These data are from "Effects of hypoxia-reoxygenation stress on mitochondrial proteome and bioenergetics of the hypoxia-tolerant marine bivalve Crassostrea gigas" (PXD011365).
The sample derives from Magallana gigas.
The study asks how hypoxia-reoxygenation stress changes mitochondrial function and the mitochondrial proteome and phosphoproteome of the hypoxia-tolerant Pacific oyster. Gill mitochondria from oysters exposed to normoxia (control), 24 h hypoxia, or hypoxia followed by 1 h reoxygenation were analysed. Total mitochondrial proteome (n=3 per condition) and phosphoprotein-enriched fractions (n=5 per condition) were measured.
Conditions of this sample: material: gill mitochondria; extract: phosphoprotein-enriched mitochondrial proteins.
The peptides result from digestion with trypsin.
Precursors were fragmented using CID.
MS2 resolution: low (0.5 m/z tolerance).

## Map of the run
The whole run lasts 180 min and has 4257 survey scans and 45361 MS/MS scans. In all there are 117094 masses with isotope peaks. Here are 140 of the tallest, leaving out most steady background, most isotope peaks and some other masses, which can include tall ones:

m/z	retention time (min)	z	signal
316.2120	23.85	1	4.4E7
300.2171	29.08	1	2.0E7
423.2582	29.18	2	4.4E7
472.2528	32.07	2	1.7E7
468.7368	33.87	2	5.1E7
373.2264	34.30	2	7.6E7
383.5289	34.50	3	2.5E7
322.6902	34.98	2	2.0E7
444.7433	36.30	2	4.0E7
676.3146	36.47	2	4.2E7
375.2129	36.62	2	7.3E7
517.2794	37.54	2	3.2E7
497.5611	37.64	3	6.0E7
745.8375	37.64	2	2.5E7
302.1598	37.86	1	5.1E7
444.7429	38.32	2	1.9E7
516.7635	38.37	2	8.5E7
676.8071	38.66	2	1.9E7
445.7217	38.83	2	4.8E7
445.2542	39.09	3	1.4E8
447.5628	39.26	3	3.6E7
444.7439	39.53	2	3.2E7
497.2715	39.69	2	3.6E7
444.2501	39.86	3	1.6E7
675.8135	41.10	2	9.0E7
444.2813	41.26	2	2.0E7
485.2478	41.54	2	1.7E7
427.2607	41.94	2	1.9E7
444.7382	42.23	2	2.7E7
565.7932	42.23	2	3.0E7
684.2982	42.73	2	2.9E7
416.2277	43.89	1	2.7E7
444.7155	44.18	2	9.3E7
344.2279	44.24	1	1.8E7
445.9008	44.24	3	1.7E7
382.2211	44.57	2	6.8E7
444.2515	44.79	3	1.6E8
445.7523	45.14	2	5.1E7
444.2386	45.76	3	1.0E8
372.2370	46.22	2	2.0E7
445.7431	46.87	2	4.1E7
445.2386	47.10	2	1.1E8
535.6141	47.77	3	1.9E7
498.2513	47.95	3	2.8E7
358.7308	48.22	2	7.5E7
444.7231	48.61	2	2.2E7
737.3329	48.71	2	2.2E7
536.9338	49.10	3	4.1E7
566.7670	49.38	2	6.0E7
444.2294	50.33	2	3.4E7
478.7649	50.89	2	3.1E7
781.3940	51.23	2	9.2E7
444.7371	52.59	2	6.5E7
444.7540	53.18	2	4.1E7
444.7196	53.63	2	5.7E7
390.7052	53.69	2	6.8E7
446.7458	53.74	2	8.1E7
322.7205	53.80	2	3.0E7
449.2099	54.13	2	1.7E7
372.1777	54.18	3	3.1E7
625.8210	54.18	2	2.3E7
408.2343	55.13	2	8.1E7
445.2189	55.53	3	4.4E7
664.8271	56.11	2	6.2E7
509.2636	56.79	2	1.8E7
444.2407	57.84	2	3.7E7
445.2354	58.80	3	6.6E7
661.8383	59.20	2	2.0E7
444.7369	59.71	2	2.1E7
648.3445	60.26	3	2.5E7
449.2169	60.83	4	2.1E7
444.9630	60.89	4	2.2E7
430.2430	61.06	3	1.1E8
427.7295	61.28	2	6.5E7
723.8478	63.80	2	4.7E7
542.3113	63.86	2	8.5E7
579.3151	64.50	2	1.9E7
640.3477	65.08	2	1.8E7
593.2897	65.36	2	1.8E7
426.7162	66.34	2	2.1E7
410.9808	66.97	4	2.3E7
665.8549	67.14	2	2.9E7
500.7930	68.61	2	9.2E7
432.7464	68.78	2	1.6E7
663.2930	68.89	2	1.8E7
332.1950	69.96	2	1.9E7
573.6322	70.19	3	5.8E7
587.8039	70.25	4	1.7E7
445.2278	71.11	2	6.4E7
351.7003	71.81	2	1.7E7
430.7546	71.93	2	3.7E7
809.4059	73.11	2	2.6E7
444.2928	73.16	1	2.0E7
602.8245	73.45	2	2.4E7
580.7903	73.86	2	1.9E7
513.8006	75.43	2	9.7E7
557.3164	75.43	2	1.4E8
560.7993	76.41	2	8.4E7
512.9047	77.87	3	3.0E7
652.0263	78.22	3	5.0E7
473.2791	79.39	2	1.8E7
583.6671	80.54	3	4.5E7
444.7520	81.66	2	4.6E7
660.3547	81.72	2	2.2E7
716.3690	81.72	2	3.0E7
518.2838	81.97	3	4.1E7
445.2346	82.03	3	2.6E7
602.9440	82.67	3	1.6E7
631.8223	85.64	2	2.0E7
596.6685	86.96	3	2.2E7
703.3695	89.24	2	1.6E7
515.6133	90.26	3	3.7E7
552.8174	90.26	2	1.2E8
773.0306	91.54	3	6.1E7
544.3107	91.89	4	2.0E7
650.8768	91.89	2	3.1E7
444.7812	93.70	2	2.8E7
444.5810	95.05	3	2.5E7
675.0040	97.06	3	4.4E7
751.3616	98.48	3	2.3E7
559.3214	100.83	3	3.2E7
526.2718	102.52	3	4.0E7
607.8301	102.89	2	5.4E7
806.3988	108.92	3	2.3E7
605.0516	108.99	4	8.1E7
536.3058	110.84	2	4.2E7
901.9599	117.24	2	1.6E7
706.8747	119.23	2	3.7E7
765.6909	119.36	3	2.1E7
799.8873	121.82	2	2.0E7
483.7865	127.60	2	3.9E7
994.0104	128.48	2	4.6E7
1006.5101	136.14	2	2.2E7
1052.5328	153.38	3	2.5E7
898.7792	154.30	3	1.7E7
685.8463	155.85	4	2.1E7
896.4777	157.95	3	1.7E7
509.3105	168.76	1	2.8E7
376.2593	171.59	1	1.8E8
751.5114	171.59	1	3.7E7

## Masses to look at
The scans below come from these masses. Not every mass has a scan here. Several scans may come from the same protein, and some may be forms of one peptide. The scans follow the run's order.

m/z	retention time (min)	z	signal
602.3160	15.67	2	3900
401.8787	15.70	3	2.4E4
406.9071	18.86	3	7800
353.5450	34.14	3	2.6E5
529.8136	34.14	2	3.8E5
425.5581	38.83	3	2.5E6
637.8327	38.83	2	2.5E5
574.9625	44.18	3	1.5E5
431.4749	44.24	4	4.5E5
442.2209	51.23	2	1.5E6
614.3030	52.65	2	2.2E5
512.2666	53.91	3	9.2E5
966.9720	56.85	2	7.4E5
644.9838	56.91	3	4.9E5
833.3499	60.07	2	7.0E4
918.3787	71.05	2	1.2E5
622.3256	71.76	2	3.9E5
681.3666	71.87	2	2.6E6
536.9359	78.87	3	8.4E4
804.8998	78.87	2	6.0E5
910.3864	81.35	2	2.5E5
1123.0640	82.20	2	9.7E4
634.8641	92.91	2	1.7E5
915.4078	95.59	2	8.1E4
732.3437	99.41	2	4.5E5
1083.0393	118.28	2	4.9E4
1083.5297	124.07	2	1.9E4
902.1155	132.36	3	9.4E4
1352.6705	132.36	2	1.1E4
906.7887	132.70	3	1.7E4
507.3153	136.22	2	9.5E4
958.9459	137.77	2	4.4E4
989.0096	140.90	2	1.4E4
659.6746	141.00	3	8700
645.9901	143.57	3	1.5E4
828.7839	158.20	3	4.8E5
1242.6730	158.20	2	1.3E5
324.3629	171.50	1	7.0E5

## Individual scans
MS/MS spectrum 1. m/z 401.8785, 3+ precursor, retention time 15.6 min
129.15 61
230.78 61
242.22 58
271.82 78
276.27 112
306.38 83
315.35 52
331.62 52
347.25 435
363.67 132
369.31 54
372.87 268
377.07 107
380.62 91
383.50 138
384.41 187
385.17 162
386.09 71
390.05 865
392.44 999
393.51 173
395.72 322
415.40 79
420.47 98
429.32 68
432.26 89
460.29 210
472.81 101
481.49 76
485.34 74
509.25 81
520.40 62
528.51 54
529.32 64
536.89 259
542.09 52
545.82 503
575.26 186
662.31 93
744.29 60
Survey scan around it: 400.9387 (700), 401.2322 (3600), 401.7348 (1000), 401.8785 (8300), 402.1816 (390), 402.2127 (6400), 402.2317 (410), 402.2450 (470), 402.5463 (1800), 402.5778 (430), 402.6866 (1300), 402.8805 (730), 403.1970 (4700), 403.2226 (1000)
Sequences that fit:
- LKNEGSDLAEK | 99%
Interpreted peaks: y2 +EK (276.27); y3 +A (347.25); y4 +L (460.29); y4^2 (230.78); y5 +D (575.26); y6 +S (662.31); y6^2 (331.62); y10^2 (545.82); b2 +LK (242.22); b4 +NE (485.34); b5^2 +G (271.82); b6^2 +S (315.35); b7 +D (744.29); b7^2 (372.87); b8^2 +L (429.32); b10^2 +AE (529.32); y1-H2O (129.15); y9-H2O^2 (472.81); y10-H2O^2 (536.89); b6-H2O^2 (306.38); b7-H2O^2 (363.67); b8-H2O^2 (420.47); b10-H2O^2 (520.40); prec-H2O^3 (395.72)

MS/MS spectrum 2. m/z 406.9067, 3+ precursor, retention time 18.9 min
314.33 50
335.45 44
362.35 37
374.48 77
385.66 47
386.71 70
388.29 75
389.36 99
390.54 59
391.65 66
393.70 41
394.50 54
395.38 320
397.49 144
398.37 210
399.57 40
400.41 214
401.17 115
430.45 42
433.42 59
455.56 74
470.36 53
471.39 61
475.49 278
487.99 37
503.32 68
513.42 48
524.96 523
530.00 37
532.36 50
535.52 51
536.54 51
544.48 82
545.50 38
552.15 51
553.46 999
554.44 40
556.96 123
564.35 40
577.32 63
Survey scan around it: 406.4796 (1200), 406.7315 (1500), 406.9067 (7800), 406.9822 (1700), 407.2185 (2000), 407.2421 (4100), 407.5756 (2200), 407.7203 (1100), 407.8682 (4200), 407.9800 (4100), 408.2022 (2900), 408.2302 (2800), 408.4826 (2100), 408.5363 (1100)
Sequences that fit:
- LGVSQTTVASKK | 90%
Interpreted peaks: y5 (532.36); y9^2 (475.49); y10^2 +V (524.96); y11^2 +G (553.46); y11-H2O^2 (544.48)

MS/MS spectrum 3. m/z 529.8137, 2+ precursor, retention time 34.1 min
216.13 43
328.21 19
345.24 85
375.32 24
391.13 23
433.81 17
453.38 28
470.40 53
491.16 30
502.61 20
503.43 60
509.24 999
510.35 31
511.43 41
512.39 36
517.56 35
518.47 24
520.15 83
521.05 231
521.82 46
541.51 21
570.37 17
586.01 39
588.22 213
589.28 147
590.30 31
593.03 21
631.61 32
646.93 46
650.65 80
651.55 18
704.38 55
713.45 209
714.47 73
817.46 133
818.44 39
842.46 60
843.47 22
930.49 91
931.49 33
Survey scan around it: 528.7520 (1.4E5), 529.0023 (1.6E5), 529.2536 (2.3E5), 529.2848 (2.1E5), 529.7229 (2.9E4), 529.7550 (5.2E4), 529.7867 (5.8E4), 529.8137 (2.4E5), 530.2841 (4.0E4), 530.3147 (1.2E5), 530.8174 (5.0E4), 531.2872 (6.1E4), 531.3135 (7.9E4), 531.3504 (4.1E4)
Sequences that fit:
- KIIDSLQNK | 99%
Interpreted peaks: y6 (704.38); y7 +I (817.46); y8 +I (930.49); b4 (470.40); b4-NH3 (453.38); prec-H2O^2 (521.05); y7 13C (818.44); y8 13C (931.49)

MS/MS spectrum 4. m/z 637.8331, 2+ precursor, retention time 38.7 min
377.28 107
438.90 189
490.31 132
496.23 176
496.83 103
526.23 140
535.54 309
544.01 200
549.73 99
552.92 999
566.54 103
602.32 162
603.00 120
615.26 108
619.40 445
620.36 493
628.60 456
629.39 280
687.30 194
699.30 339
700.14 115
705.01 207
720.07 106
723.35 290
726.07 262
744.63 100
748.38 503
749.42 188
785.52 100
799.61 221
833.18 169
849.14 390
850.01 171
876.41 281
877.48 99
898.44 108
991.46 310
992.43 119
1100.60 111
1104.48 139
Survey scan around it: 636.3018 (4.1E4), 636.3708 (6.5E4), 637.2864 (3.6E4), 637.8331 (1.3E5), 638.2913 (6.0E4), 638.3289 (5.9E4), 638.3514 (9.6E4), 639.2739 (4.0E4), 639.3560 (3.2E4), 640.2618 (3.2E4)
Sequences that fit:
- AVIDKEEISDR | 99%
Interpreted peaks: y3 +SDR (377.28); y4 +I (490.31); y5 +E (619.40); y6 +E (748.38); y7 +K (876.41); y7^2 (438.90); y8 +D (991.46); y8^2 (496.23); y9 +I (1104.48); y9^2 (552.92); b7 (785.52); b8 +I (898.44); b10 +SD (1100.60); y10^2 or y5-NH3 (602.32); prec-H2O^2 (628.60); y6 13C (749.42); y7 13C (877.48); y8 13C (992.43)

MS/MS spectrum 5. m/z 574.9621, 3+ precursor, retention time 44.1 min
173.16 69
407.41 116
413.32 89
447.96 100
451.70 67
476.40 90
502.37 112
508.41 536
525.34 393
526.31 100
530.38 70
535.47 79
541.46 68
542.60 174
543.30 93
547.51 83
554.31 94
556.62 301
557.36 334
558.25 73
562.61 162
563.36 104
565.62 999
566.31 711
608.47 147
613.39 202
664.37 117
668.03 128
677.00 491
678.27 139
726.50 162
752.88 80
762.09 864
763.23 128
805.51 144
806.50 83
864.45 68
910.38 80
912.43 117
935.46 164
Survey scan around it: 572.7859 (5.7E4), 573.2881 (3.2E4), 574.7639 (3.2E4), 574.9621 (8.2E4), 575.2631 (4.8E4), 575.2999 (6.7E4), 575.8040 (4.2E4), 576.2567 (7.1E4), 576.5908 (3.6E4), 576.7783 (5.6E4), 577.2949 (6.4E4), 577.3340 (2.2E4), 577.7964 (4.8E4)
Sequences that fit:
- TVAVHSEADSLSLHTR | 99%
Interpreted peaks: y3 +HTR (413.32); y5 +SL (613.39); y7^2 +SL (407.41); y11^2 (608.47); y12^2 +H (677.00); y12^3 (451.70); y14^2 +AV (762.09); y15^3 +V (541.46); b9 (910.38); y12-H2O^2 (668.03); y14-H2O^2 (752.88); y15-H2O^3 (535.47); a2 (173.16); b5 or y14^3 (508.41); y6 or y13^2 (726.50)

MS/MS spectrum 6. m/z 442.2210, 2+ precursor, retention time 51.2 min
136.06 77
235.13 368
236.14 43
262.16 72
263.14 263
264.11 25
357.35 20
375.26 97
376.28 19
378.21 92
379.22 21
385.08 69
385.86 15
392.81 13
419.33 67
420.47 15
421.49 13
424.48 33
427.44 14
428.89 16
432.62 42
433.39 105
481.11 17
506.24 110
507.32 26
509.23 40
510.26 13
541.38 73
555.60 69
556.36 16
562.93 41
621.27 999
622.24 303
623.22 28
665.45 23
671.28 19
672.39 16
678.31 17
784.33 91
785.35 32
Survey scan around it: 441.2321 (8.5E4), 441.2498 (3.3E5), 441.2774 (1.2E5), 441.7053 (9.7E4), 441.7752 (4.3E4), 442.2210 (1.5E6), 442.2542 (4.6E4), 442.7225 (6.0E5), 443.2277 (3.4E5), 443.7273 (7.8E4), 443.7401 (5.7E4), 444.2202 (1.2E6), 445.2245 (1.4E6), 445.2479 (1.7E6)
Sequences that fit:
- VYDMISR | 99%
Interpreted peaks: y2 +SR (262.16); y3 +I (375.26); y4 +M (506.24); y5 +D (621.27); y6 +Y (784.33); b2 +VY (263.14); b3 +D (378.21); b4 +M (509.23); a2 (235.13); prec-H2O^2 (433.39); immonium Y (136.06); y3 13C (376.28); b3 13C (379.22); y4 13C (507.32); b4 13C (510.26); y6 13C (785.35)

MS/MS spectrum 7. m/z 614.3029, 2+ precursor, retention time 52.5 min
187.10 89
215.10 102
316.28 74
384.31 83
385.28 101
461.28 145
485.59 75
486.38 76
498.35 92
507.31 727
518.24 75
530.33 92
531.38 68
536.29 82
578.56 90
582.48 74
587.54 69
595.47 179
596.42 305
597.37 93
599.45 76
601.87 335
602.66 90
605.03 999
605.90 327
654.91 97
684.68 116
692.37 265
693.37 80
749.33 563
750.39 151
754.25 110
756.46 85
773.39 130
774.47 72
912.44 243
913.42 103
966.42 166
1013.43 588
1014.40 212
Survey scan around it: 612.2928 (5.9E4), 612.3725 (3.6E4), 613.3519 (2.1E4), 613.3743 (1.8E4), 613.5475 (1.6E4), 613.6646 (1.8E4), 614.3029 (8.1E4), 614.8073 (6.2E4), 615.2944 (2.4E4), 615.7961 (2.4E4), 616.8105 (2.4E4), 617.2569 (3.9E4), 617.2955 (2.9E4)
Sequences that fit:
- TITYGPYEQR | 99%
Interpreted peaks: y4 (595.47); y5 +P (692.37); y6 +G (749.33); y7 +Y (912.44); y8 +T (1013.43); y8^2 (507.31); b2 +TI (215.10); b3 +T (316.28); b5 +YG (536.29); y8-H2O^2 (498.35); b4-H2O (461.28); b5-H2O (518.24); a2 (187.10); prec-H2O^2 (605.03); y5 13C (693.37); y6 13C (750.39); y7 13C (913.42); y8 13C (1014.40)

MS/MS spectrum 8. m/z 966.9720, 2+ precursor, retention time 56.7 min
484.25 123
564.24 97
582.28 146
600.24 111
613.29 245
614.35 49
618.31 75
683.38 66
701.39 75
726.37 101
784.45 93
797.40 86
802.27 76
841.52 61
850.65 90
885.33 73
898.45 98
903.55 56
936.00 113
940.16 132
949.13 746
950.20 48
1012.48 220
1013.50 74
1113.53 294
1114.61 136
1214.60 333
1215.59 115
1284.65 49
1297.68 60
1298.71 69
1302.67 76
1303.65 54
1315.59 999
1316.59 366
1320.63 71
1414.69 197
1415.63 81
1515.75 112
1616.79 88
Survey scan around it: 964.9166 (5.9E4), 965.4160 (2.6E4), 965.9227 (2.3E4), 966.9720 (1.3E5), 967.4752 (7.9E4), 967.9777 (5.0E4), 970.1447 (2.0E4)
Sequences that fit:
- SQTTTVTTTNTAIESYSK | 99%
Interpreted peaks: y4 (484.25); y5 +E (613.29); y6 +I (726.37); y7 +A (797.40); y8 +T (898.45); y9 +N (1012.48); y10 +T (1113.53); y11 +T (1214.60); y12 +T (1315.59); y13 +V (1414.69); y14 +T (1515.75); y15 +T (1616.79); b6 (618.31); b13 (1320.63); y12-H2O (1297.68); y12-NH3 (1298.71); y16-H2O^2 (850.65); b6-H2O (600.24); b7-H2O (701.39); b8-H2O (802.27); b9-H2O (903.55); b13-H2O (1302.67); y5 13C (614.35); y9 13C (1013.50); y10 13C (1114.61); y11 13C (1215.59); y12 13C (1316.59); y13 13C (1415.63)

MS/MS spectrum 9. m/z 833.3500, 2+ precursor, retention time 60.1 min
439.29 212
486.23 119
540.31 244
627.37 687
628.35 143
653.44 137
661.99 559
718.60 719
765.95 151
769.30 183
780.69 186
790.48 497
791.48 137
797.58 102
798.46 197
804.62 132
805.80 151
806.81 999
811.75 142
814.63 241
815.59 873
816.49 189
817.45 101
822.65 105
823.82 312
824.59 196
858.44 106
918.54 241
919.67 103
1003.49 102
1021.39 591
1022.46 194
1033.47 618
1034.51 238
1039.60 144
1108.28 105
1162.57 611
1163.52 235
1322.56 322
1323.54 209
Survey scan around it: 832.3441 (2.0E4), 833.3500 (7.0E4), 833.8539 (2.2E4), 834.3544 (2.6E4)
Sequences that fit:
- ETLC[Carbamidomethyl]EDQYSTYEK | 99%
Interpreted peaks: y3 +YEK (439.29); y4 +T (540.31); y5 +S (627.37); y6 +Y (790.48); y7 +Q (918.54); y8 +D (1033.47); y9 +E (1162.57); y10 +C[Carbamidomethyl] (1322.56); y10^2 (661.99); y11^2 +L (718.60); b8 (1039.60); b4-H2O (486.23); b7-H2O (858.44); b8-H2O (1021.39); y5 13C (628.35); y6 13C (791.48); y7 13C (919.67); y8 13C (1034.51); y9 13C (1163.52); y10 13C (1323.54)

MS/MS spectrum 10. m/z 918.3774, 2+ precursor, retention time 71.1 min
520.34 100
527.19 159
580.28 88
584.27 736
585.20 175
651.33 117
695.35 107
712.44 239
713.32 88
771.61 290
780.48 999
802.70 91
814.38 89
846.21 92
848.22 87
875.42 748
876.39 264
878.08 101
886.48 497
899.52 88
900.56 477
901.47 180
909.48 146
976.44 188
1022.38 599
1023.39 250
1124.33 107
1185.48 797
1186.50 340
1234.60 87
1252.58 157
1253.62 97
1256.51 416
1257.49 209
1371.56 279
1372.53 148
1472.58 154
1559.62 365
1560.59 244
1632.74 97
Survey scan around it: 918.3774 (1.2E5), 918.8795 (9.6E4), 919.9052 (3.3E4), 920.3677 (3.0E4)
Sequences that fit:
- YISTDAYM[Oxidation]YQGC[Carbamidomethyl]YGK | 90%
Interpreted peaks: y4 (527.19); y5 +G (584.27); y6 +Q (712.44); y7 +Y (875.42); y8 +M[Oxidation] (1022.38); y9 +Y (1185.48); y10 +A (1256.51); y11 +D (1371.56); y12 +T (1472.58); y13 +S (1559.62); y13^2 (780.48); b5 (580.28); b6 +A (651.33); b7 +Y (814.38); b9 +M[Oxidation]Y (1124.33); b10 +Q (1252.58); b13 +GC[Carbamidomethyl]Y (1632.74); y6-NH3 (695.35); b10-H2O (1234.60); prec-H2O^2 (909.48); y5 13C (585.20); y6 13C (713.32); y7 13C (876.39); y8 13C (1023.39); y9 13C (1186.50); b10 13C (1253.62); y10 13C (1257.49); y11 13C (1372.53); y13 13C (1560.59)

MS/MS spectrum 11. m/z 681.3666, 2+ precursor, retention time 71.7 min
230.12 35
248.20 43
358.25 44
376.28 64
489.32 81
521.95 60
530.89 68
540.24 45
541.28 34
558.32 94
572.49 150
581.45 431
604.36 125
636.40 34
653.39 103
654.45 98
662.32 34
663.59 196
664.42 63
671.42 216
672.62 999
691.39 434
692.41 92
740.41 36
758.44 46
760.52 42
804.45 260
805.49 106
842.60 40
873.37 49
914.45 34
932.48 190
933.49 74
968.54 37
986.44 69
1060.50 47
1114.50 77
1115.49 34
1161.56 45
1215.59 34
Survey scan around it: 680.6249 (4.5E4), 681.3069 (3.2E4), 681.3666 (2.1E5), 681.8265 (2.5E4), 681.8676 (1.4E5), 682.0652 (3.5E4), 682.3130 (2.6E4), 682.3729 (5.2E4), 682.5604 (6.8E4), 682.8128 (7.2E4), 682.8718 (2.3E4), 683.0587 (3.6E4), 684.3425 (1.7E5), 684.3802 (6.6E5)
Sequences that fit:
- SLTQQISDLQTK | 99%
Interpreted peaks: y2 +TK (248.20); y3 +Q (376.28); y4 +L (489.32); y5 +D (604.36); y6 +S (691.39); y7 +I (804.45); y8 +Q (932.48); y9 +Q (1060.50); y9^2 (530.89); y10 +T (1161.56); y10^2 (581.45); b5 (558.32); b6 +I (671.42); b7 +S (758.44); b8 +D (873.37); b9 +L (986.44); b10 +Q (1114.50); b11 +T (1215.59); y2-H2O (230.12); y3-H2O (358.25); y8-H2O (914.45); y10-H2O^2 (572.49); b5-H2O (540.24); b6-H2O (653.39); b7-H2O (740.41); b9-H2O (968.54); prec-H2O^2 (672.62); y6 13C (692.41); y7 13C (805.49); y8 13C (933.49); b10 13C (1115.49)

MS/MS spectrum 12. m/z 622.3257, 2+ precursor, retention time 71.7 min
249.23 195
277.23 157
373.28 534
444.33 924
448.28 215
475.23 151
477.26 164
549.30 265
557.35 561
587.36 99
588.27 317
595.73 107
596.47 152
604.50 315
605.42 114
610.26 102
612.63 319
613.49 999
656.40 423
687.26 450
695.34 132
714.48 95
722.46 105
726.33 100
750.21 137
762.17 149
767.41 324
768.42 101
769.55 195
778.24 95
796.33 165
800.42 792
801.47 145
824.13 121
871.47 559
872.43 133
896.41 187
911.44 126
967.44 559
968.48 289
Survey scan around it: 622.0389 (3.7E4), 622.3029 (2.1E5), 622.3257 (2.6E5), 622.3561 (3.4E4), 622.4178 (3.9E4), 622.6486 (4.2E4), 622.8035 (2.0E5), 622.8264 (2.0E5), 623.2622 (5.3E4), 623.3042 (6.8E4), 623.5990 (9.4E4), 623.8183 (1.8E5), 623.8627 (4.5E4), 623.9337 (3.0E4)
Sequences that fit:
- DC[Carbamidomethyl]QALVLAPTR | 99%
Interpreted peaks: y3 +PTR (373.28); y4 +A (444.33); y5 +L (557.35); y6 +V (656.40); y7 +L (769.55); b4 (475.23); b5 +L (588.27); b6 +V (687.26); b7 +L (800.42); b8 +A (871.47); prec-H2O^2 (613.49); b7 13C (801.47); b8 13C (872.43)

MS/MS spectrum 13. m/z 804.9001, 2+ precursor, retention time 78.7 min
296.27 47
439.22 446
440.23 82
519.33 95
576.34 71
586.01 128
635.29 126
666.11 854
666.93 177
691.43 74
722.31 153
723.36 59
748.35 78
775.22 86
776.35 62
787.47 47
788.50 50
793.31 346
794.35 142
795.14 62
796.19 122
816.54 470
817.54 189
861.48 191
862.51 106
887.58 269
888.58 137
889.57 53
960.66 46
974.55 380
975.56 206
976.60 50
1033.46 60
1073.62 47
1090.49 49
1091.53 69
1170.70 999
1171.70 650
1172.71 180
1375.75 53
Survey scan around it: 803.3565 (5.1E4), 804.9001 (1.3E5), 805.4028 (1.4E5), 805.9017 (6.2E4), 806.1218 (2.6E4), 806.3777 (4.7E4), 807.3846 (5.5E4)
Sequences that fit:
- DYC[Carbamidomethyl]PVSAPTVSVVSK | 99%
Interpreted peaks: y5 (519.33); y8 +PTV (816.54); y9 +A (887.58); y10 +S (974.55); y11 +V (1073.62); y12 +P (1170.70); y12^2 (586.01); y13^2 +C[Carbamidomethyl] (666.11); b3 +DYC[Carbamidomethyl] (439.22); b5 +PV (635.29); b6 +S (722.31); b7 +A (793.31); b10 +PTV (1090.49); b13 +SVV (1375.75); b7-H2O (775.22); prec-H2O^2 (796.19); b3 13C (440.23); b6 13C (723.36); b7 13C (794.35); y8 13C (817.54); y9 13C (888.58); y10 13C (975.56); y12 13C (1171.70)

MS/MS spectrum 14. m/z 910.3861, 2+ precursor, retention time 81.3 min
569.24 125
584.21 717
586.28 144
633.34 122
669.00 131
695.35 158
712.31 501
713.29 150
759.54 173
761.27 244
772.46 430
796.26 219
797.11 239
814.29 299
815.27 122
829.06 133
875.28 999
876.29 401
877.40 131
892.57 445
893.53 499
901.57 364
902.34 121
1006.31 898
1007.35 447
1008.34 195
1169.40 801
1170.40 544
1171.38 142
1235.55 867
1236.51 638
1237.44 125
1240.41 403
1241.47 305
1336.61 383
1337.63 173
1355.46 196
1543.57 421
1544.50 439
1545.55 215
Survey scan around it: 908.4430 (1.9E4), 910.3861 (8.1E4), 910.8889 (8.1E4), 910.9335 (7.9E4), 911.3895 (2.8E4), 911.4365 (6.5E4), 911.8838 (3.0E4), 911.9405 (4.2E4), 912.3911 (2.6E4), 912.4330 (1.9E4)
Relative to scan 10, the neutral mass is about 15.98 Da lighter. Recurring here: that scan's b7, y5, y6 and y7. Shifted by that mass: that scan's y8 to 1006.31, y9 to 1169.40, y10 to 1240.41, y11 to 1355.46, y13 to 1543.57.
Sequences that fit:
- YISTDAYMYQGC[Carbamidomethyl]YGK | 99%
Interpreted peaks: y5 (584.21); y6 +Q (712.31); y7 +Y (875.28); y8 +M (1006.31); y9 +Y (1169.40); y10 +A (1240.41); y11 +D (1355.46); y13 +ST (1543.57); y13^2 (772.46); y14^2 +I (829.06); b7 (814.29); b6-H2O (633.34); b7-H2O (796.26); prec-H2O^2 (901.57); y6 13C (713.29); b7 13C (815.27); y7 13C (876.29); y8 13C (1007.35); y9 13C (1170.40); y10 13C (1241.47); y13 13C (1544.50)

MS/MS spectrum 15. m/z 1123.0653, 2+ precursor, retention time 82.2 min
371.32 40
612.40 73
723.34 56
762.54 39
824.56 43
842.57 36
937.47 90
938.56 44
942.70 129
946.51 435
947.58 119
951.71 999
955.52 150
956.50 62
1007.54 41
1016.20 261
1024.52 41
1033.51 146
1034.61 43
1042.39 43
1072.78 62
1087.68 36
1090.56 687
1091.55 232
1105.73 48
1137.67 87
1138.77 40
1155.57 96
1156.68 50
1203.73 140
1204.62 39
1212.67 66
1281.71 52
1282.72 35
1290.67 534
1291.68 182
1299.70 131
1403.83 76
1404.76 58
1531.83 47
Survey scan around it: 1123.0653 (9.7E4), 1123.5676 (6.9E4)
Sequences that fit:
- TLEPTGDQISIGSPSSSVQDVK | 99%
Interpreted peaks: y7 (762.54); y9 +PS (946.51); y10 +S (1033.51); y11 +G (1090.56); y12 +I (1203.73); y13 +S (1290.67); y14 +I (1403.83); y15 +Q (1531.83); y19^2 (951.71); y20^2 +E (1016.20); y21^2 +L (1072.78); b8 (842.57); b9 +I (955.52); b11 +SI (1155.57); b12 +G (1212.67); b13 +S (1299.70); y19-H2O^2 (942.70); b9-H2O (937.47); b10-H2O (1024.52); b11-H2O (1137.67); b13-H2O (1281.71); y9 13C (947.58); b9 13C (956.50); y10 13C (1034.61); y11 13C (1091.55); b11-H2O 13C (1138.77); b11 13C (1156.68); y12 13C (1204.62); y13 13C (1291.68); y14 13C (1404.76)

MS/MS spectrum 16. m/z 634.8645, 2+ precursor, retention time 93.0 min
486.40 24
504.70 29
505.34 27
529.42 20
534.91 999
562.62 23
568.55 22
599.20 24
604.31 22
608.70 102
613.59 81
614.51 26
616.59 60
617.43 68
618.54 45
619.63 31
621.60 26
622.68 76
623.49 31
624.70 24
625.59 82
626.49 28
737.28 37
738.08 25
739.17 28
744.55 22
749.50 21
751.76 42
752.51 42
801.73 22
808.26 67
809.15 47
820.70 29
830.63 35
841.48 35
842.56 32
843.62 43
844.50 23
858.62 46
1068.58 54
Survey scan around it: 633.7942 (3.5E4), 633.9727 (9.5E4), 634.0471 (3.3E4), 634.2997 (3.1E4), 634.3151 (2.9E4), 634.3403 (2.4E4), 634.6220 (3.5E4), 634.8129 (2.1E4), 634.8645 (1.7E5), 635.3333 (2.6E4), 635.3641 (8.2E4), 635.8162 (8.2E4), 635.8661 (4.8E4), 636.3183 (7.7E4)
Sequences that fit:
- SLPLNLQADIGK | 60%
Interpreted peaks: y7 (744.55); y10 +PLN (1068.58); y10^2 (534.91); y8-NH3 (841.48); b7-NH3 (749.50); prec-H2O^2 (625.59)

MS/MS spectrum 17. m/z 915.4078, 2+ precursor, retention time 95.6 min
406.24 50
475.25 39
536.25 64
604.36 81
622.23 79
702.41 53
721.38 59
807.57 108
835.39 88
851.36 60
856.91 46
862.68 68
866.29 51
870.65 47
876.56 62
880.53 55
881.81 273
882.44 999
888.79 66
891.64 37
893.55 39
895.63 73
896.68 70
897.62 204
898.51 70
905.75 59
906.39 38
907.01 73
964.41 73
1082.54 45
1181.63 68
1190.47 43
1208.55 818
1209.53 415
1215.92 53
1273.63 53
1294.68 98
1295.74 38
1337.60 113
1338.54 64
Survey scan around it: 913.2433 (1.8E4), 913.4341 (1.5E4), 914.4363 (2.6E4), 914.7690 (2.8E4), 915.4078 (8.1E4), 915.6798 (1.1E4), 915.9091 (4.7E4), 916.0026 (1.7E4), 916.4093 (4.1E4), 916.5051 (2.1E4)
Sequences that fit:
- ESFEEPFENSETSLGK | 90%
Interpreted peaks: y7 (721.38); y8 +N (835.39); y9 +E (964.41); y11 +PF (1208.55); y12 +E (1337.60); y14^2 +FE (807.57); b5 (622.23); b7 +PF (866.29); y11-H2O (1190.47); b4-H2O (475.25); prec-H2O^2 (906.39); y11 13C (1209.53); y12 13C (1338.54)

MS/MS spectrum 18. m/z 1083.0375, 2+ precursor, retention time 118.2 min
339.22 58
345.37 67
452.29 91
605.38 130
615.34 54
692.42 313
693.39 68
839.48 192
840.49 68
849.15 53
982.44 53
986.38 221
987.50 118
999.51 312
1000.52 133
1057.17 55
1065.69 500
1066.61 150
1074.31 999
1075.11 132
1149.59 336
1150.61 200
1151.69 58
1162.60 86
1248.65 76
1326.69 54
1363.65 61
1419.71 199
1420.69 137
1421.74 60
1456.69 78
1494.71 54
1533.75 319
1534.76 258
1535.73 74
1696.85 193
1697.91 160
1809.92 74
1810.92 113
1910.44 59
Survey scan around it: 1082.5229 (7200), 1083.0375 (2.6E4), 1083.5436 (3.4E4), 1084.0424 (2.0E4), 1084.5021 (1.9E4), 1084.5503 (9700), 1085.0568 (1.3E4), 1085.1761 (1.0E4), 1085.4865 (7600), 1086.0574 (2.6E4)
Sequences that fit:
- QQVLYNGNVYFFSPYPTK | 99%
Interpreted peaks: y3 +PTK (345.37); y5 +PY (605.38); y6 +S (692.42); y7 +F (839.48); y8 +F (986.38); y9 +Y (1149.59); y10 +V (1248.65); y12 +GN (1419.71); y13 +N (1533.75); y14 +Y (1696.85); y14^2 (849.15); y15 +L (1809.92); b11 (1326.69); b3-NH3 (339.22); b4-NH3 (452.29); b5-NH3 (615.34); b9-NH3 (999.51); b10-NH3 (1162.60); b12-NH3 (1456.69); prec-H2O^2 (1074.31); y6 13C (693.39); y7 13C (840.49); y8 13C (987.50); b9-NH3 13C (1000.52); y9 13C (1150.61); y12 13C (1420.69); y13 13C (1534.76); y14 13C (1697.91)

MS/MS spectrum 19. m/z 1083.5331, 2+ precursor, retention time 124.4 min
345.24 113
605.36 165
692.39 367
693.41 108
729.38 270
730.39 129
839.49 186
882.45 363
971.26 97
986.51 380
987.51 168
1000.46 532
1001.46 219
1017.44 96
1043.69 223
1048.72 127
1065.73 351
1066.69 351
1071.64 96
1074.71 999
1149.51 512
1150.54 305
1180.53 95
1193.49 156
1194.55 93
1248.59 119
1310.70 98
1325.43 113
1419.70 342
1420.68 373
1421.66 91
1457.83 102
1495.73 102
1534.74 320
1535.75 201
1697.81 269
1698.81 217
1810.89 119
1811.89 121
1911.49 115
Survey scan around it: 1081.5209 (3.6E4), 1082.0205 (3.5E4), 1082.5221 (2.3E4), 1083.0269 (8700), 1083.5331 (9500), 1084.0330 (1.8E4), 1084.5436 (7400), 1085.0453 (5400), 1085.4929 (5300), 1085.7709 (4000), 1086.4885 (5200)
Compared with scan 18, this peptide measures about 0.99 Da heavier. Recurring here: scan 18's y3, y5, y6, y7, y8, y9, y10 and y12.
Sequences that fit:
- QQVLYN[Deamidated]GNVYFFSPYPTK | 90%
- QQVLYNGN[Deamidated]VYFFSPYPTK | 5%
The doubt is over which residue is modified.
Interpreted peaks for the leading candidate: y3 +PTK (345.24); y5 +PY (605.36); y6 +S (692.39); y7 +F (839.49); y8 +F (986.51); y9 +Y (1149.51); y10 +V (1248.59); y12 +GN (1419.70); y13 +N[Deamidated] (1534.74); y14 +Y (1697.81); y15 +L (1810.89); b9 (1017.44); b10 +Y (1180.53); b6-H2O (729.38); b9-NH3 (1000.46); b11-NH3 (1310.70); b12-NH3 (1457.83); prec-H2O^2 (1074.71); y6 13C (693.41); y8 13C (987.51); b9-NH3 13C (1001.46); y9 13C (1150.54); y12 13C (1420.68); y13 13C (1535.75); y14 13C (1698.81); y15 13C (1811.89)

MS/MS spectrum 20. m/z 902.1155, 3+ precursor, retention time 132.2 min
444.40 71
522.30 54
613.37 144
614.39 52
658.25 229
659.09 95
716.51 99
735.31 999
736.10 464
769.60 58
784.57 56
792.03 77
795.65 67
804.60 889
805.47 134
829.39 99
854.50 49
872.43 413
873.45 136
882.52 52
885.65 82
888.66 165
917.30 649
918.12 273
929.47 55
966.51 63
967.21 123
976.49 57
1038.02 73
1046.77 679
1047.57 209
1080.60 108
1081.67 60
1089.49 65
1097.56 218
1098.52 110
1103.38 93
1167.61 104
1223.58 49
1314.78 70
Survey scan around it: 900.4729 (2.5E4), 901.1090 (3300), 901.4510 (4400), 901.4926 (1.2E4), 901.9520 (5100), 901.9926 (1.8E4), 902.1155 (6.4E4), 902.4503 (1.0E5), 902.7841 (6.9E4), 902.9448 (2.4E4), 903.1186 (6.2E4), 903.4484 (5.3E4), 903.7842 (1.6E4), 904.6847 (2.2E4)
Sequences that fit:
- LADEAIC[Carbamidomethyl]VGPAPTNQSYLNMDAILK | 90%
Interpreted peaks: y4 (444.40); y9 (1080.60); y10 +S (1167.61); y14^2 (804.60); y16^2 +PA (888.66); y17^2 +G (917.30); y18^2 +V (966.51); y19^2 +C[Carbamidomethyl] (1046.77); y20^2 +I (1103.38); b6 (613.37); b8 +C[Carbamidomethyl]V (872.43); b9 +G (929.47); b11 +PA (1097.56); b15^2 (769.60); y14-H2O^2 (795.65); b8-H2O (854.50); b17-H2O^2 (885.65); b6 13C (614.39); b8 13C (873.45); y9 13C (1081.67); b11 13C (1098.52)

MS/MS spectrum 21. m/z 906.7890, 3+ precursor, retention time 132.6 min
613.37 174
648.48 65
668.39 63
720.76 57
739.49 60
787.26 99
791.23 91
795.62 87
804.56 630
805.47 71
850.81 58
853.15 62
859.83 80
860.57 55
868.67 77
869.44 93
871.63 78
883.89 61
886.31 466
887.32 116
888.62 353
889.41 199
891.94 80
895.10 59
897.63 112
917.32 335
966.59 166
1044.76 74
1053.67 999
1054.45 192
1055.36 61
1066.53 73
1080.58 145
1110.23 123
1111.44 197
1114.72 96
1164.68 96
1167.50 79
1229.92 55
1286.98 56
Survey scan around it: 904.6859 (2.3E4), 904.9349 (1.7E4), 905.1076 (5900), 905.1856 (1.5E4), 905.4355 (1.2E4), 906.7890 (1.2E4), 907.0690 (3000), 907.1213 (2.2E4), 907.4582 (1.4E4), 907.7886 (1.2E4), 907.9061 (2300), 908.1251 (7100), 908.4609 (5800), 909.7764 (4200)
Sequences that fit:
- LADEAIC[Propionamide]VGPAPTNQSYLNMDAILK | 40%
Interpreted peaks: y8 (917.32); y10 +SY (1167.50); y11^2 +Q (648.48); y16^2 (888.62); y18^2 +VG (966.59); y19^2 +C[Propionamide] (1053.67); y20^2 +I (1110.23); b6 (613.37); b7 +C[Propionamide] (787.26); b8 +V (886.31); b11 +GPA (1111.44); b23^2 (1229.92); b22-H2O^2 (1164.68); y14^2 or y7 (804.56); y9 or b20^2 (1080.58); b8 13C (887.32)

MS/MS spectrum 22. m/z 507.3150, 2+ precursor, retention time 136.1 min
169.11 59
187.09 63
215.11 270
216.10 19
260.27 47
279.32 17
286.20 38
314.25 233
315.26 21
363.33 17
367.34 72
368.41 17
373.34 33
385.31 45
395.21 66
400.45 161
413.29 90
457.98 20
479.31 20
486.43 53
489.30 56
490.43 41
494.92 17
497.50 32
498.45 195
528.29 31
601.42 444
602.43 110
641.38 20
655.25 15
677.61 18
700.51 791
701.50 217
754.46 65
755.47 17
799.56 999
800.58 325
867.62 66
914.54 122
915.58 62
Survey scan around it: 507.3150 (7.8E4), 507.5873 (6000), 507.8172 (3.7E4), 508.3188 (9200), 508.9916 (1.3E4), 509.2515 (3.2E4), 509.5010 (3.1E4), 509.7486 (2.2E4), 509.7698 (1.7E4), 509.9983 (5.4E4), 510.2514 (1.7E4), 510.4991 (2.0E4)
Sequences that fit:
- VDVVDLLLK | 99%
Interpreted peaks: y2 +LK (260.27); y3 +L (373.34); y4 +L (486.43); y5 +D (601.42); y6 +V (700.51); y7 +V (799.56); y7^2 (400.45); y8 +D (914.54); y8^2 (457.98); b2 +VD (215.11); b3 +V (314.25); b4 +V (413.29); b5 +D (528.29); b6 +L (641.38); b7 +L (754.46); b8 +L (867.62); b4-H2O (395.21); a2 (187.09); a3 (286.20); a4 (385.31); prec-H2O^2 (498.45); y5 13C (602.43); y6 13C (701.50); b7 13C (755.47); y7 13C (800.58); y8 13C (915.58)

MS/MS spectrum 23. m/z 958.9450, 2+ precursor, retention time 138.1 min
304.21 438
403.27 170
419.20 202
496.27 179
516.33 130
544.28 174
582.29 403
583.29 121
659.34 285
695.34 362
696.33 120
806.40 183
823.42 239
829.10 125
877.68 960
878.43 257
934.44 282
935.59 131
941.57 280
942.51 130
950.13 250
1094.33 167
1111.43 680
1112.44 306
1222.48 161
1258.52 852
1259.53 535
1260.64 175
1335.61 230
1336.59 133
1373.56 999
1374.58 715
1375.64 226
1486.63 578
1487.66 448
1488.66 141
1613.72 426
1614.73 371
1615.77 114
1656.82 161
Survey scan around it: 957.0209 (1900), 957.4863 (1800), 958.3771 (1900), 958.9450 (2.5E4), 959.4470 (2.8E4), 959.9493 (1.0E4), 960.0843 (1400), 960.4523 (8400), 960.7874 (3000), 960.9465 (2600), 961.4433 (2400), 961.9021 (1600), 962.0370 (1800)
Sequences that fit:
- YPGLLDFC[Carbamidomethyl]QQLYDER | 99%
Interpreted peaks: y2 +ER (304.21); y3 +D (419.20); y4 +Y (582.29); y5 +L (695.34); y6 +Q (823.42); y8 +C[Carbamidomethyl]Q (1111.43); y9 +F (1258.52); y10 +D (1373.56); y11 +L (1486.63); y13 +GL (1656.82); y13^2 (829.10); y14^2 +P (877.68); b5 (544.28); b6 +D (659.34); b7 +F (806.40); b10 +C[Carbamidomethyl]QQ (1222.48); b11 +L (1335.61); b13 +YD (1613.72); y7-NH3 (934.44); a4 (403.27); a5 (516.33); prec-H2O^2 (950.13); y4 13C (583.29); y5 13C (696.33); y7-NH3 13C (935.59); y8 13C (1112.44); y9 13C (1259.53); b11 13C (1336.59); y10 13C (1374.58); y11 13C (1487.66); b13 13C (1614.73)

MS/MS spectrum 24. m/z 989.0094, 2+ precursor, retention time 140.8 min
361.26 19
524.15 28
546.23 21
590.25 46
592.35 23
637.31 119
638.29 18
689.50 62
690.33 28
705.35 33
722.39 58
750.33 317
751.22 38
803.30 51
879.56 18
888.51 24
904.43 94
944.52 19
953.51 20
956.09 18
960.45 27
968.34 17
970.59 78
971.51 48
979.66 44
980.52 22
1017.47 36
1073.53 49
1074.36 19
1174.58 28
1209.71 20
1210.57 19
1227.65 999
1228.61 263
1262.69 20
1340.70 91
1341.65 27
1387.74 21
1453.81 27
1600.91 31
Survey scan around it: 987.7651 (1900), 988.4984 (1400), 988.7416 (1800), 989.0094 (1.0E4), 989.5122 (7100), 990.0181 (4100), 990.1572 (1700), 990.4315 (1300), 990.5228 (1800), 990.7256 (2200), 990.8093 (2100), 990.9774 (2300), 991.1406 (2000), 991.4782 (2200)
Sequences that fit:
- C[Carbamidomethyl]AEYLIPLLTNVNVSDR | 99%
Interpreted peaks: y5 (590.25); y6 +V (689.50); y7 +N (803.30); y8 +T (904.43); y9 +L (1017.47); y11 +PL (1227.65); y12 +I (1340.70); y13 +L (1453.81); b4 (524.15); b5 +L (637.31); b6 +I (750.33); b8 +PL (960.45); b9 +L (1073.53); b10 +T (1174.58); b12 +NV (1387.74); b14 +NV (1600.91); y11-H2O (1209.71); a6 (722.39); b5 13C (638.29); y6 13C (690.33); b6 13C (751.22); b9 13C (1074.36); y11 13C (1228.61); y12 13C (1341.65)

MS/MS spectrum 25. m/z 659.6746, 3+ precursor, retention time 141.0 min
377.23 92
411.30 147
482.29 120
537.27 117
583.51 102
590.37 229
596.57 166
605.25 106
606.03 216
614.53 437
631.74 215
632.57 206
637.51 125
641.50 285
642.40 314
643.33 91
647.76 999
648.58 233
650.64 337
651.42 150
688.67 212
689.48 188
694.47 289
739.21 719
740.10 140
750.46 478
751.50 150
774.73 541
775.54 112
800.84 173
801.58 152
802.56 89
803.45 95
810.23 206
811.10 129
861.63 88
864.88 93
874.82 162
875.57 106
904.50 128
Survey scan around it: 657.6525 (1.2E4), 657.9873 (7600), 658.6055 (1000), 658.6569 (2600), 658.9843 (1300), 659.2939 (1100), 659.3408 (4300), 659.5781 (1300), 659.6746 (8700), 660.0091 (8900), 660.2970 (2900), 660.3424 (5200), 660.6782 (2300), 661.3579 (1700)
The same neutral mass as scan 24, at another charge and at about the same time. Recurring here: that scan's b5, b6, y5, y7 and y8.
Sequences that fit:
- C[Carbamidomethyl]AEYLIPLLTNVNVSDR | 90%
Interpreted peaks: y3 +SDR (377.23); y5 +NV (590.37); y7 +NV (803.45); y8 +T (904.50); y11^2 +PLL (614.53); b5 (637.51); b6 +I (750.46); b9^2 +PLL (537.27); b12^2 +TNV (694.47)

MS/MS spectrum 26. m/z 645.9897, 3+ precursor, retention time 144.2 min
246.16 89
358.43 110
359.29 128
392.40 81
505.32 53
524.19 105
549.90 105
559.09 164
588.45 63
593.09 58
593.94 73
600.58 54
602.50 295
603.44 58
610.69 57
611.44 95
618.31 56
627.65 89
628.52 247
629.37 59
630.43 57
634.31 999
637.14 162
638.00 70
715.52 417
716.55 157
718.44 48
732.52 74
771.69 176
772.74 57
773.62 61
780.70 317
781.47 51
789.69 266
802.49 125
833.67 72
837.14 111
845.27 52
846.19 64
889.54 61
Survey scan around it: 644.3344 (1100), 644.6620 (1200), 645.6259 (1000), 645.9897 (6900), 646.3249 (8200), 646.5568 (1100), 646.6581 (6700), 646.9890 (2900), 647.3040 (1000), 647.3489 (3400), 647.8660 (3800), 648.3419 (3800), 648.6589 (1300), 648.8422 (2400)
Sequences that fit:
- MNIPFDLDTSSPLINMK | 99%
Interpreted peaks: y3 +NMK (392.40); y4 +I (505.32); y5 +L (618.31); y6 +P (715.52); y6^2 (358.43); y7 +S (802.49); y8 +S (889.54); y14^2 (789.69); y15^2 +I (846.19); b2 +MN (246.16); b3 +I (359.29); b6 +PFD (718.44); b9^2 +LDT (524.19); b11^2 +SS (611.44); y14-H2O^2 (780.70); y15-H2O^2 (837.14); b10-H2O^2 (559.09); b11-H2O^2 (602.50)

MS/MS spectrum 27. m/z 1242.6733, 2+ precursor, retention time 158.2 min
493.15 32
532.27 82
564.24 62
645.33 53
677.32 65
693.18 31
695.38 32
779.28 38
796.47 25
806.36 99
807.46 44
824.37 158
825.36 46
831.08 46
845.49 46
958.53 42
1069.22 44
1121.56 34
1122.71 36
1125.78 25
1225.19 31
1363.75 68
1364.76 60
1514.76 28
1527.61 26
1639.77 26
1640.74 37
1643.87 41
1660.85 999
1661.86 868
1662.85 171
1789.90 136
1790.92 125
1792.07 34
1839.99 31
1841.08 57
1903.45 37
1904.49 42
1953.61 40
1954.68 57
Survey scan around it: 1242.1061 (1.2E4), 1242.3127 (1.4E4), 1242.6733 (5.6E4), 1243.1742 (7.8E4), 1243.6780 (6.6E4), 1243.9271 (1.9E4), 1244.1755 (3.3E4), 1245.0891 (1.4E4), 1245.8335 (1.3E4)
Sequences that fit:
- SFLYALEPSLQNYLSIITANVK | 99%
Interpreted peaks: y5 (532.27); y6 +I (645.33); y8 +SI (845.49); y9 +L (958.53); y15 (1660.85); y15^2 (831.08); y16 +E (1789.90); y19^2 +YAL (1069.22); y20^2 +L (1125.78); b6 (695.38); b7 +E (824.37); b14 (1639.77); b16 +SI (1839.99); y15-NH3 (1643.87); b4-H2O (493.15); b5-H2O (564.24); b6-H2O (677.32); b7-H2O (806.36); a7 (796.47); b7-H2O 13C (807.46); b7 13C (825.36); y15 13C (1661.86); y16 13C (1790.92)

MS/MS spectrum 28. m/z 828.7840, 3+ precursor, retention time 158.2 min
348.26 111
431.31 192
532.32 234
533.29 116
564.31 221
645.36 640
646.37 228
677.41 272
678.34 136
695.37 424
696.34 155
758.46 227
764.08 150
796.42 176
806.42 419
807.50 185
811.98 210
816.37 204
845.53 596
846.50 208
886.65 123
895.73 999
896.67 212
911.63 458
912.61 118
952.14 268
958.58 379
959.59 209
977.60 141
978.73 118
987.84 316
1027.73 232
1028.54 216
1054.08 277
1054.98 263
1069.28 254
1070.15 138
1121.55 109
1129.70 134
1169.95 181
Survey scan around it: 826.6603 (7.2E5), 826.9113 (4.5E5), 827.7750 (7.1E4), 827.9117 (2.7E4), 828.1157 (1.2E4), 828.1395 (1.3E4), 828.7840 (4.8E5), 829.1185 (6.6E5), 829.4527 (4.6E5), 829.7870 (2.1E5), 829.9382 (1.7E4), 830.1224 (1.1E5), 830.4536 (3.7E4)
Same neutral mass as scan 27, in a different charge state and at about the same time. The peaks in common include that scan's b6, y5, y6, y8, y9 and y19^2.
Sequences that fit:
- SFLYALEPSLQNYLSIITANVK | 99%
Interpreted peaks: y4 (431.31); y5 +T (532.32); y6 +I (645.36); y7 +I (758.46); y8 +S (845.53); y9 +L (958.58); y16^2 (895.73); y17^2 +L (952.14); y18^2 +A (987.84); y19^2 +Y (1069.28); b3 +SFL (348.26); b6 +YAL (695.37); b10 (1121.55); b13^2 +QNY (764.08); b18^2 (1027.73); b21^2 +ANV (1169.95); y16-H2O^2 (886.65); b5-H2O (564.31); b6-H2O (677.41); b7-H2O (806.42); b16-H2O^2 (911.63); b19-H2O^2 (1054.08); a7 (796.42); y6 13C (646.37); b6-H2O 13C (678.34); b6 13C (696.34); b7-H2O 13C (807.50); y8 13C (846.50); y9 13C (959.59)

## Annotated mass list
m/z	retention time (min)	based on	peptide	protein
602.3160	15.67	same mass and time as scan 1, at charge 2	LKNEGSDLAEK	Dolichyl-diphosphooligosaccharide--protein glycosyltransferase subunit 1 (K1QWZ6)
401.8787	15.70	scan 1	LKNEGSDLAEK	Dolichyl-diphosphooligosaccharide--protein glycosyltransferase subunit 1 (K1QWZ6)
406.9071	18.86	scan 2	LGVSQTTVASKK	Dolichyl-diphosphooligosaccharide--protein glycosyltransferase subunit 1 (K1QWZ6)
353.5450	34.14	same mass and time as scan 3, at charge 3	KIIDSLQNK	IRS-type PTB domain-containing protein (A0A8W8JPL8)
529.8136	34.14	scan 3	KIIDSLQNK	IRS-type PTB domain-containing protein (A0A8W8JPL8)
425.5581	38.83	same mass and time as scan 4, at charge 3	AVIDKEEISDR	Protein farnesyltransferase/geranylgeranyltransferase type-1 subunit alpha (K1QXR6)
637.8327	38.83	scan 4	AVIDKEEISDR	Protein farnesyltransferase/geranylgeranyltransferase type-1 subunit alpha (K1QXR6)
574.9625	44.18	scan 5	TVAVHSEADSLSLHTR	Propionyl-CoA carboxylase alpha chain, mitochondrial (A0A8W8IXM5)
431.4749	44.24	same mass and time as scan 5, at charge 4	TVAVHSEADSLSLHTR	Propionyl-CoA carboxylase alpha chain, mitochondrial (A0A8W8IXM5)
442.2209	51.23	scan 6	VYDMISR	RNA helicase (A0A8W8IZS0)
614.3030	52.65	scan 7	TITYGPYEQR	Dolichyl-diphosphooligosaccharide--protein glycosyltransferase subunit 1 (K1QWZ6)
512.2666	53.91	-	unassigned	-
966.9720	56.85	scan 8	SQTTTVTTTNTAIESYSK	Dolichyl-diphosphooligosaccharide--protein glycosyltransferase subunit 1 (K1QWZ6)
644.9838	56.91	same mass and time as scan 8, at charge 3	SQTTTVTTTNTAIESYSK	Dolichyl-diphosphooligosaccharide--protein glycosyltransferase subunit 1 (K1QWZ6)
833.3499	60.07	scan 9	ETLC[Carbamidomethyl]EDQYSTYEK	Glycerol-3-phosphate acyltransferase 1, mitochondrial (K1PMP0)
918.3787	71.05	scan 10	YISTDAYM[Oxidation]YQGC[Carbamidomethyl]YGK	LIM zinc-binding domain-containing protein (A0A8W8JHW9)
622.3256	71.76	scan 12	DC[Carbamidomethyl]QALVLAPTR	RNA helicase (A0A8W8IZS0)
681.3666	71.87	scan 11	SLTQQISDLQTK	Dolichyl-diphosphooligosaccharide--protein glycosyltransferase subunit 1 (K1QWZ6)
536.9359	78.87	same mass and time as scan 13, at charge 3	DYC[Carbamidomethyl]PVSAPTVSVVSK	LIM zinc-binding domain-containing protein (A0A8W8JHW9)
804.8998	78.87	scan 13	DYC[Carbamidomethyl]PVSAPTVSVVSK	LIM zinc-binding domain-containing protein (A0A8W8JHW9)
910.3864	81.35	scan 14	YISTDAYMYQGC[Carbamidomethyl]YGK	LIM zinc-binding domain-containing protein (A0A8W8JHW9)
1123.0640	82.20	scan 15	TLEPTGDQISIGSPSSSVQDVK	Serine/threonine-protein phosphatase 6 regulatory ankyrin repeat subunit A (K1QNR3)
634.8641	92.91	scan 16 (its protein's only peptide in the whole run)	SLPLNLQADIGK (uncertain)	AIG1-type G domain-containing protein (A0A8W8JLE9), if the peptide is right (rests on one peptide)
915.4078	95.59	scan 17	ESFEEPFENSETSLGK	Y+L amino acid transporter 2 (A0A8W8JRR1)
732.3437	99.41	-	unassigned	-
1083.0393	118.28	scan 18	QQVLYNGNVYFFSPYPTK	Dolichyl-diphosphooligosaccharide--protein glycosyltransferase subunit 1 (K1QWZ6)
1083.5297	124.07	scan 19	QQVLYN[Deamidated]GNVYFFSPYPTK (site uncertain)	Dolichyl-diphosphooligosaccharide--protein glycosyltransferase subunit 1 (K1QWZ6)
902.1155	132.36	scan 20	LADEAIC[Carbamidomethyl]VGPAPTNQSYLNMDAILK	Propionyl-CoA carboxylase alpha chain, mitochondrial (A0A8W8IXM5)
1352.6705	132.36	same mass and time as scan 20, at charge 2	LADEAIC[Carbamidomethyl]VGPAPTNQSYLNMDAILK	Propionyl-CoA carboxylase alpha chain, mitochondrial (A0A8W8IXM5)
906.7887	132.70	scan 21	LADEAIC[Propionamide]VGPAPTNQSYLNMDAILK (only a guess)	Propionyl-CoA carboxylase alpha chain, mitochondrial (A0A8W8IXM5), if the peptide is right
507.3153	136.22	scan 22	VDVVDLLLK	Serine/threonine-protein phosphatase 6 regulatory ankyrin repeat subunit A (K1QNR3)
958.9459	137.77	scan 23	YPGLLDFC[Carbamidomethyl]QQLYDER	Protein farnesyltransferase/geranylgeranyltransferase type-1 subunit alpha (K1QXR6)
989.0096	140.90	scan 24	C[Carbamidomethyl]AEYLIPLLTNVNVSDR	Serine/threonine-protein phosphatase 6 regulatory ankyrin repeat subunit A (K1QNR3)
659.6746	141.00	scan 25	C[Carbamidomethyl]AEYLIPLLTNVNVSDR	Serine/threonine-protein phosphatase 6 regulatory ankyrin repeat subunit A (K1QNR3)
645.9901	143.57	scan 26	MNIPFDLDTSSPLINMK	Propionyl-CoA carboxylase alpha chain, mitochondrial (A0A8W8IXM5)
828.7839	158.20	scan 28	SFLYALEPSLQNYLSIITANVK	Dolichyl-diphosphooligosaccharide--protein glycosyltransferase subunit 1 (K1QWZ6)
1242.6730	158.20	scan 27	SFLYALEPSLQNYLSIITANVK	Dolichyl-diphosphooligosaccharide--protein glycosyltransferase subunit 1 (K1QWZ6)
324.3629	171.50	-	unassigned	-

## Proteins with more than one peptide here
- Scans 1, 2, 7, 8, 11, 18, 19, 27 and 28: 7 peptides of Dolichyl-diphosphooligosaccharide--protein glycosyltransferase subunit 1 (CGI_10023347, K1QWZ6, Magallana gigas). These scans cover residues 64-85, 91-102, 146-181, 192-201 and 519-541 of its 602 residues.
- Scans 4 and 23: 2 peptides of Protein farnesyltransferase/geranylgeranyltransferase type-1 subunit alpha (CGI_10023269, K1QXR6, Magallana gigas). These scans cover residues 55-65 and 241-255 of its 327 residues.
- Scans 5, 20 and 26: 3 peptides of Propionyl-CoA carboxylase alpha chain, mitochondrial (A0A8W8IXM5, Magallana gigas). These scans cover residues 82-122 and 583-599 of its 721 residues. Scan 21 may belong here too.
- Scans 6 and 12: 2 peptides of RNA helicase (A0A8W8IZS0, Magallana gigas). These scans cover residues 113-123 and 174-180 of its 418 residues.
- Scans 10, 13 and 14: 2 peptides of LIM zinc-binding domain-containing protein (A0A8W8JHW9, Magallana gigas). These scans cover residues 66-80 and 166-180 of its 717 residues.
- Scans 15, 22, 24 and 25: 3 peptides of Serine/threonine-protein phosphatase 6 regulatory ankyrin repeat subunit A (CGI_10012572, K1QNR3, Magallana gigas). These scans cover residues 119-135, 417-425 and 997-1018 of its 1032 residues.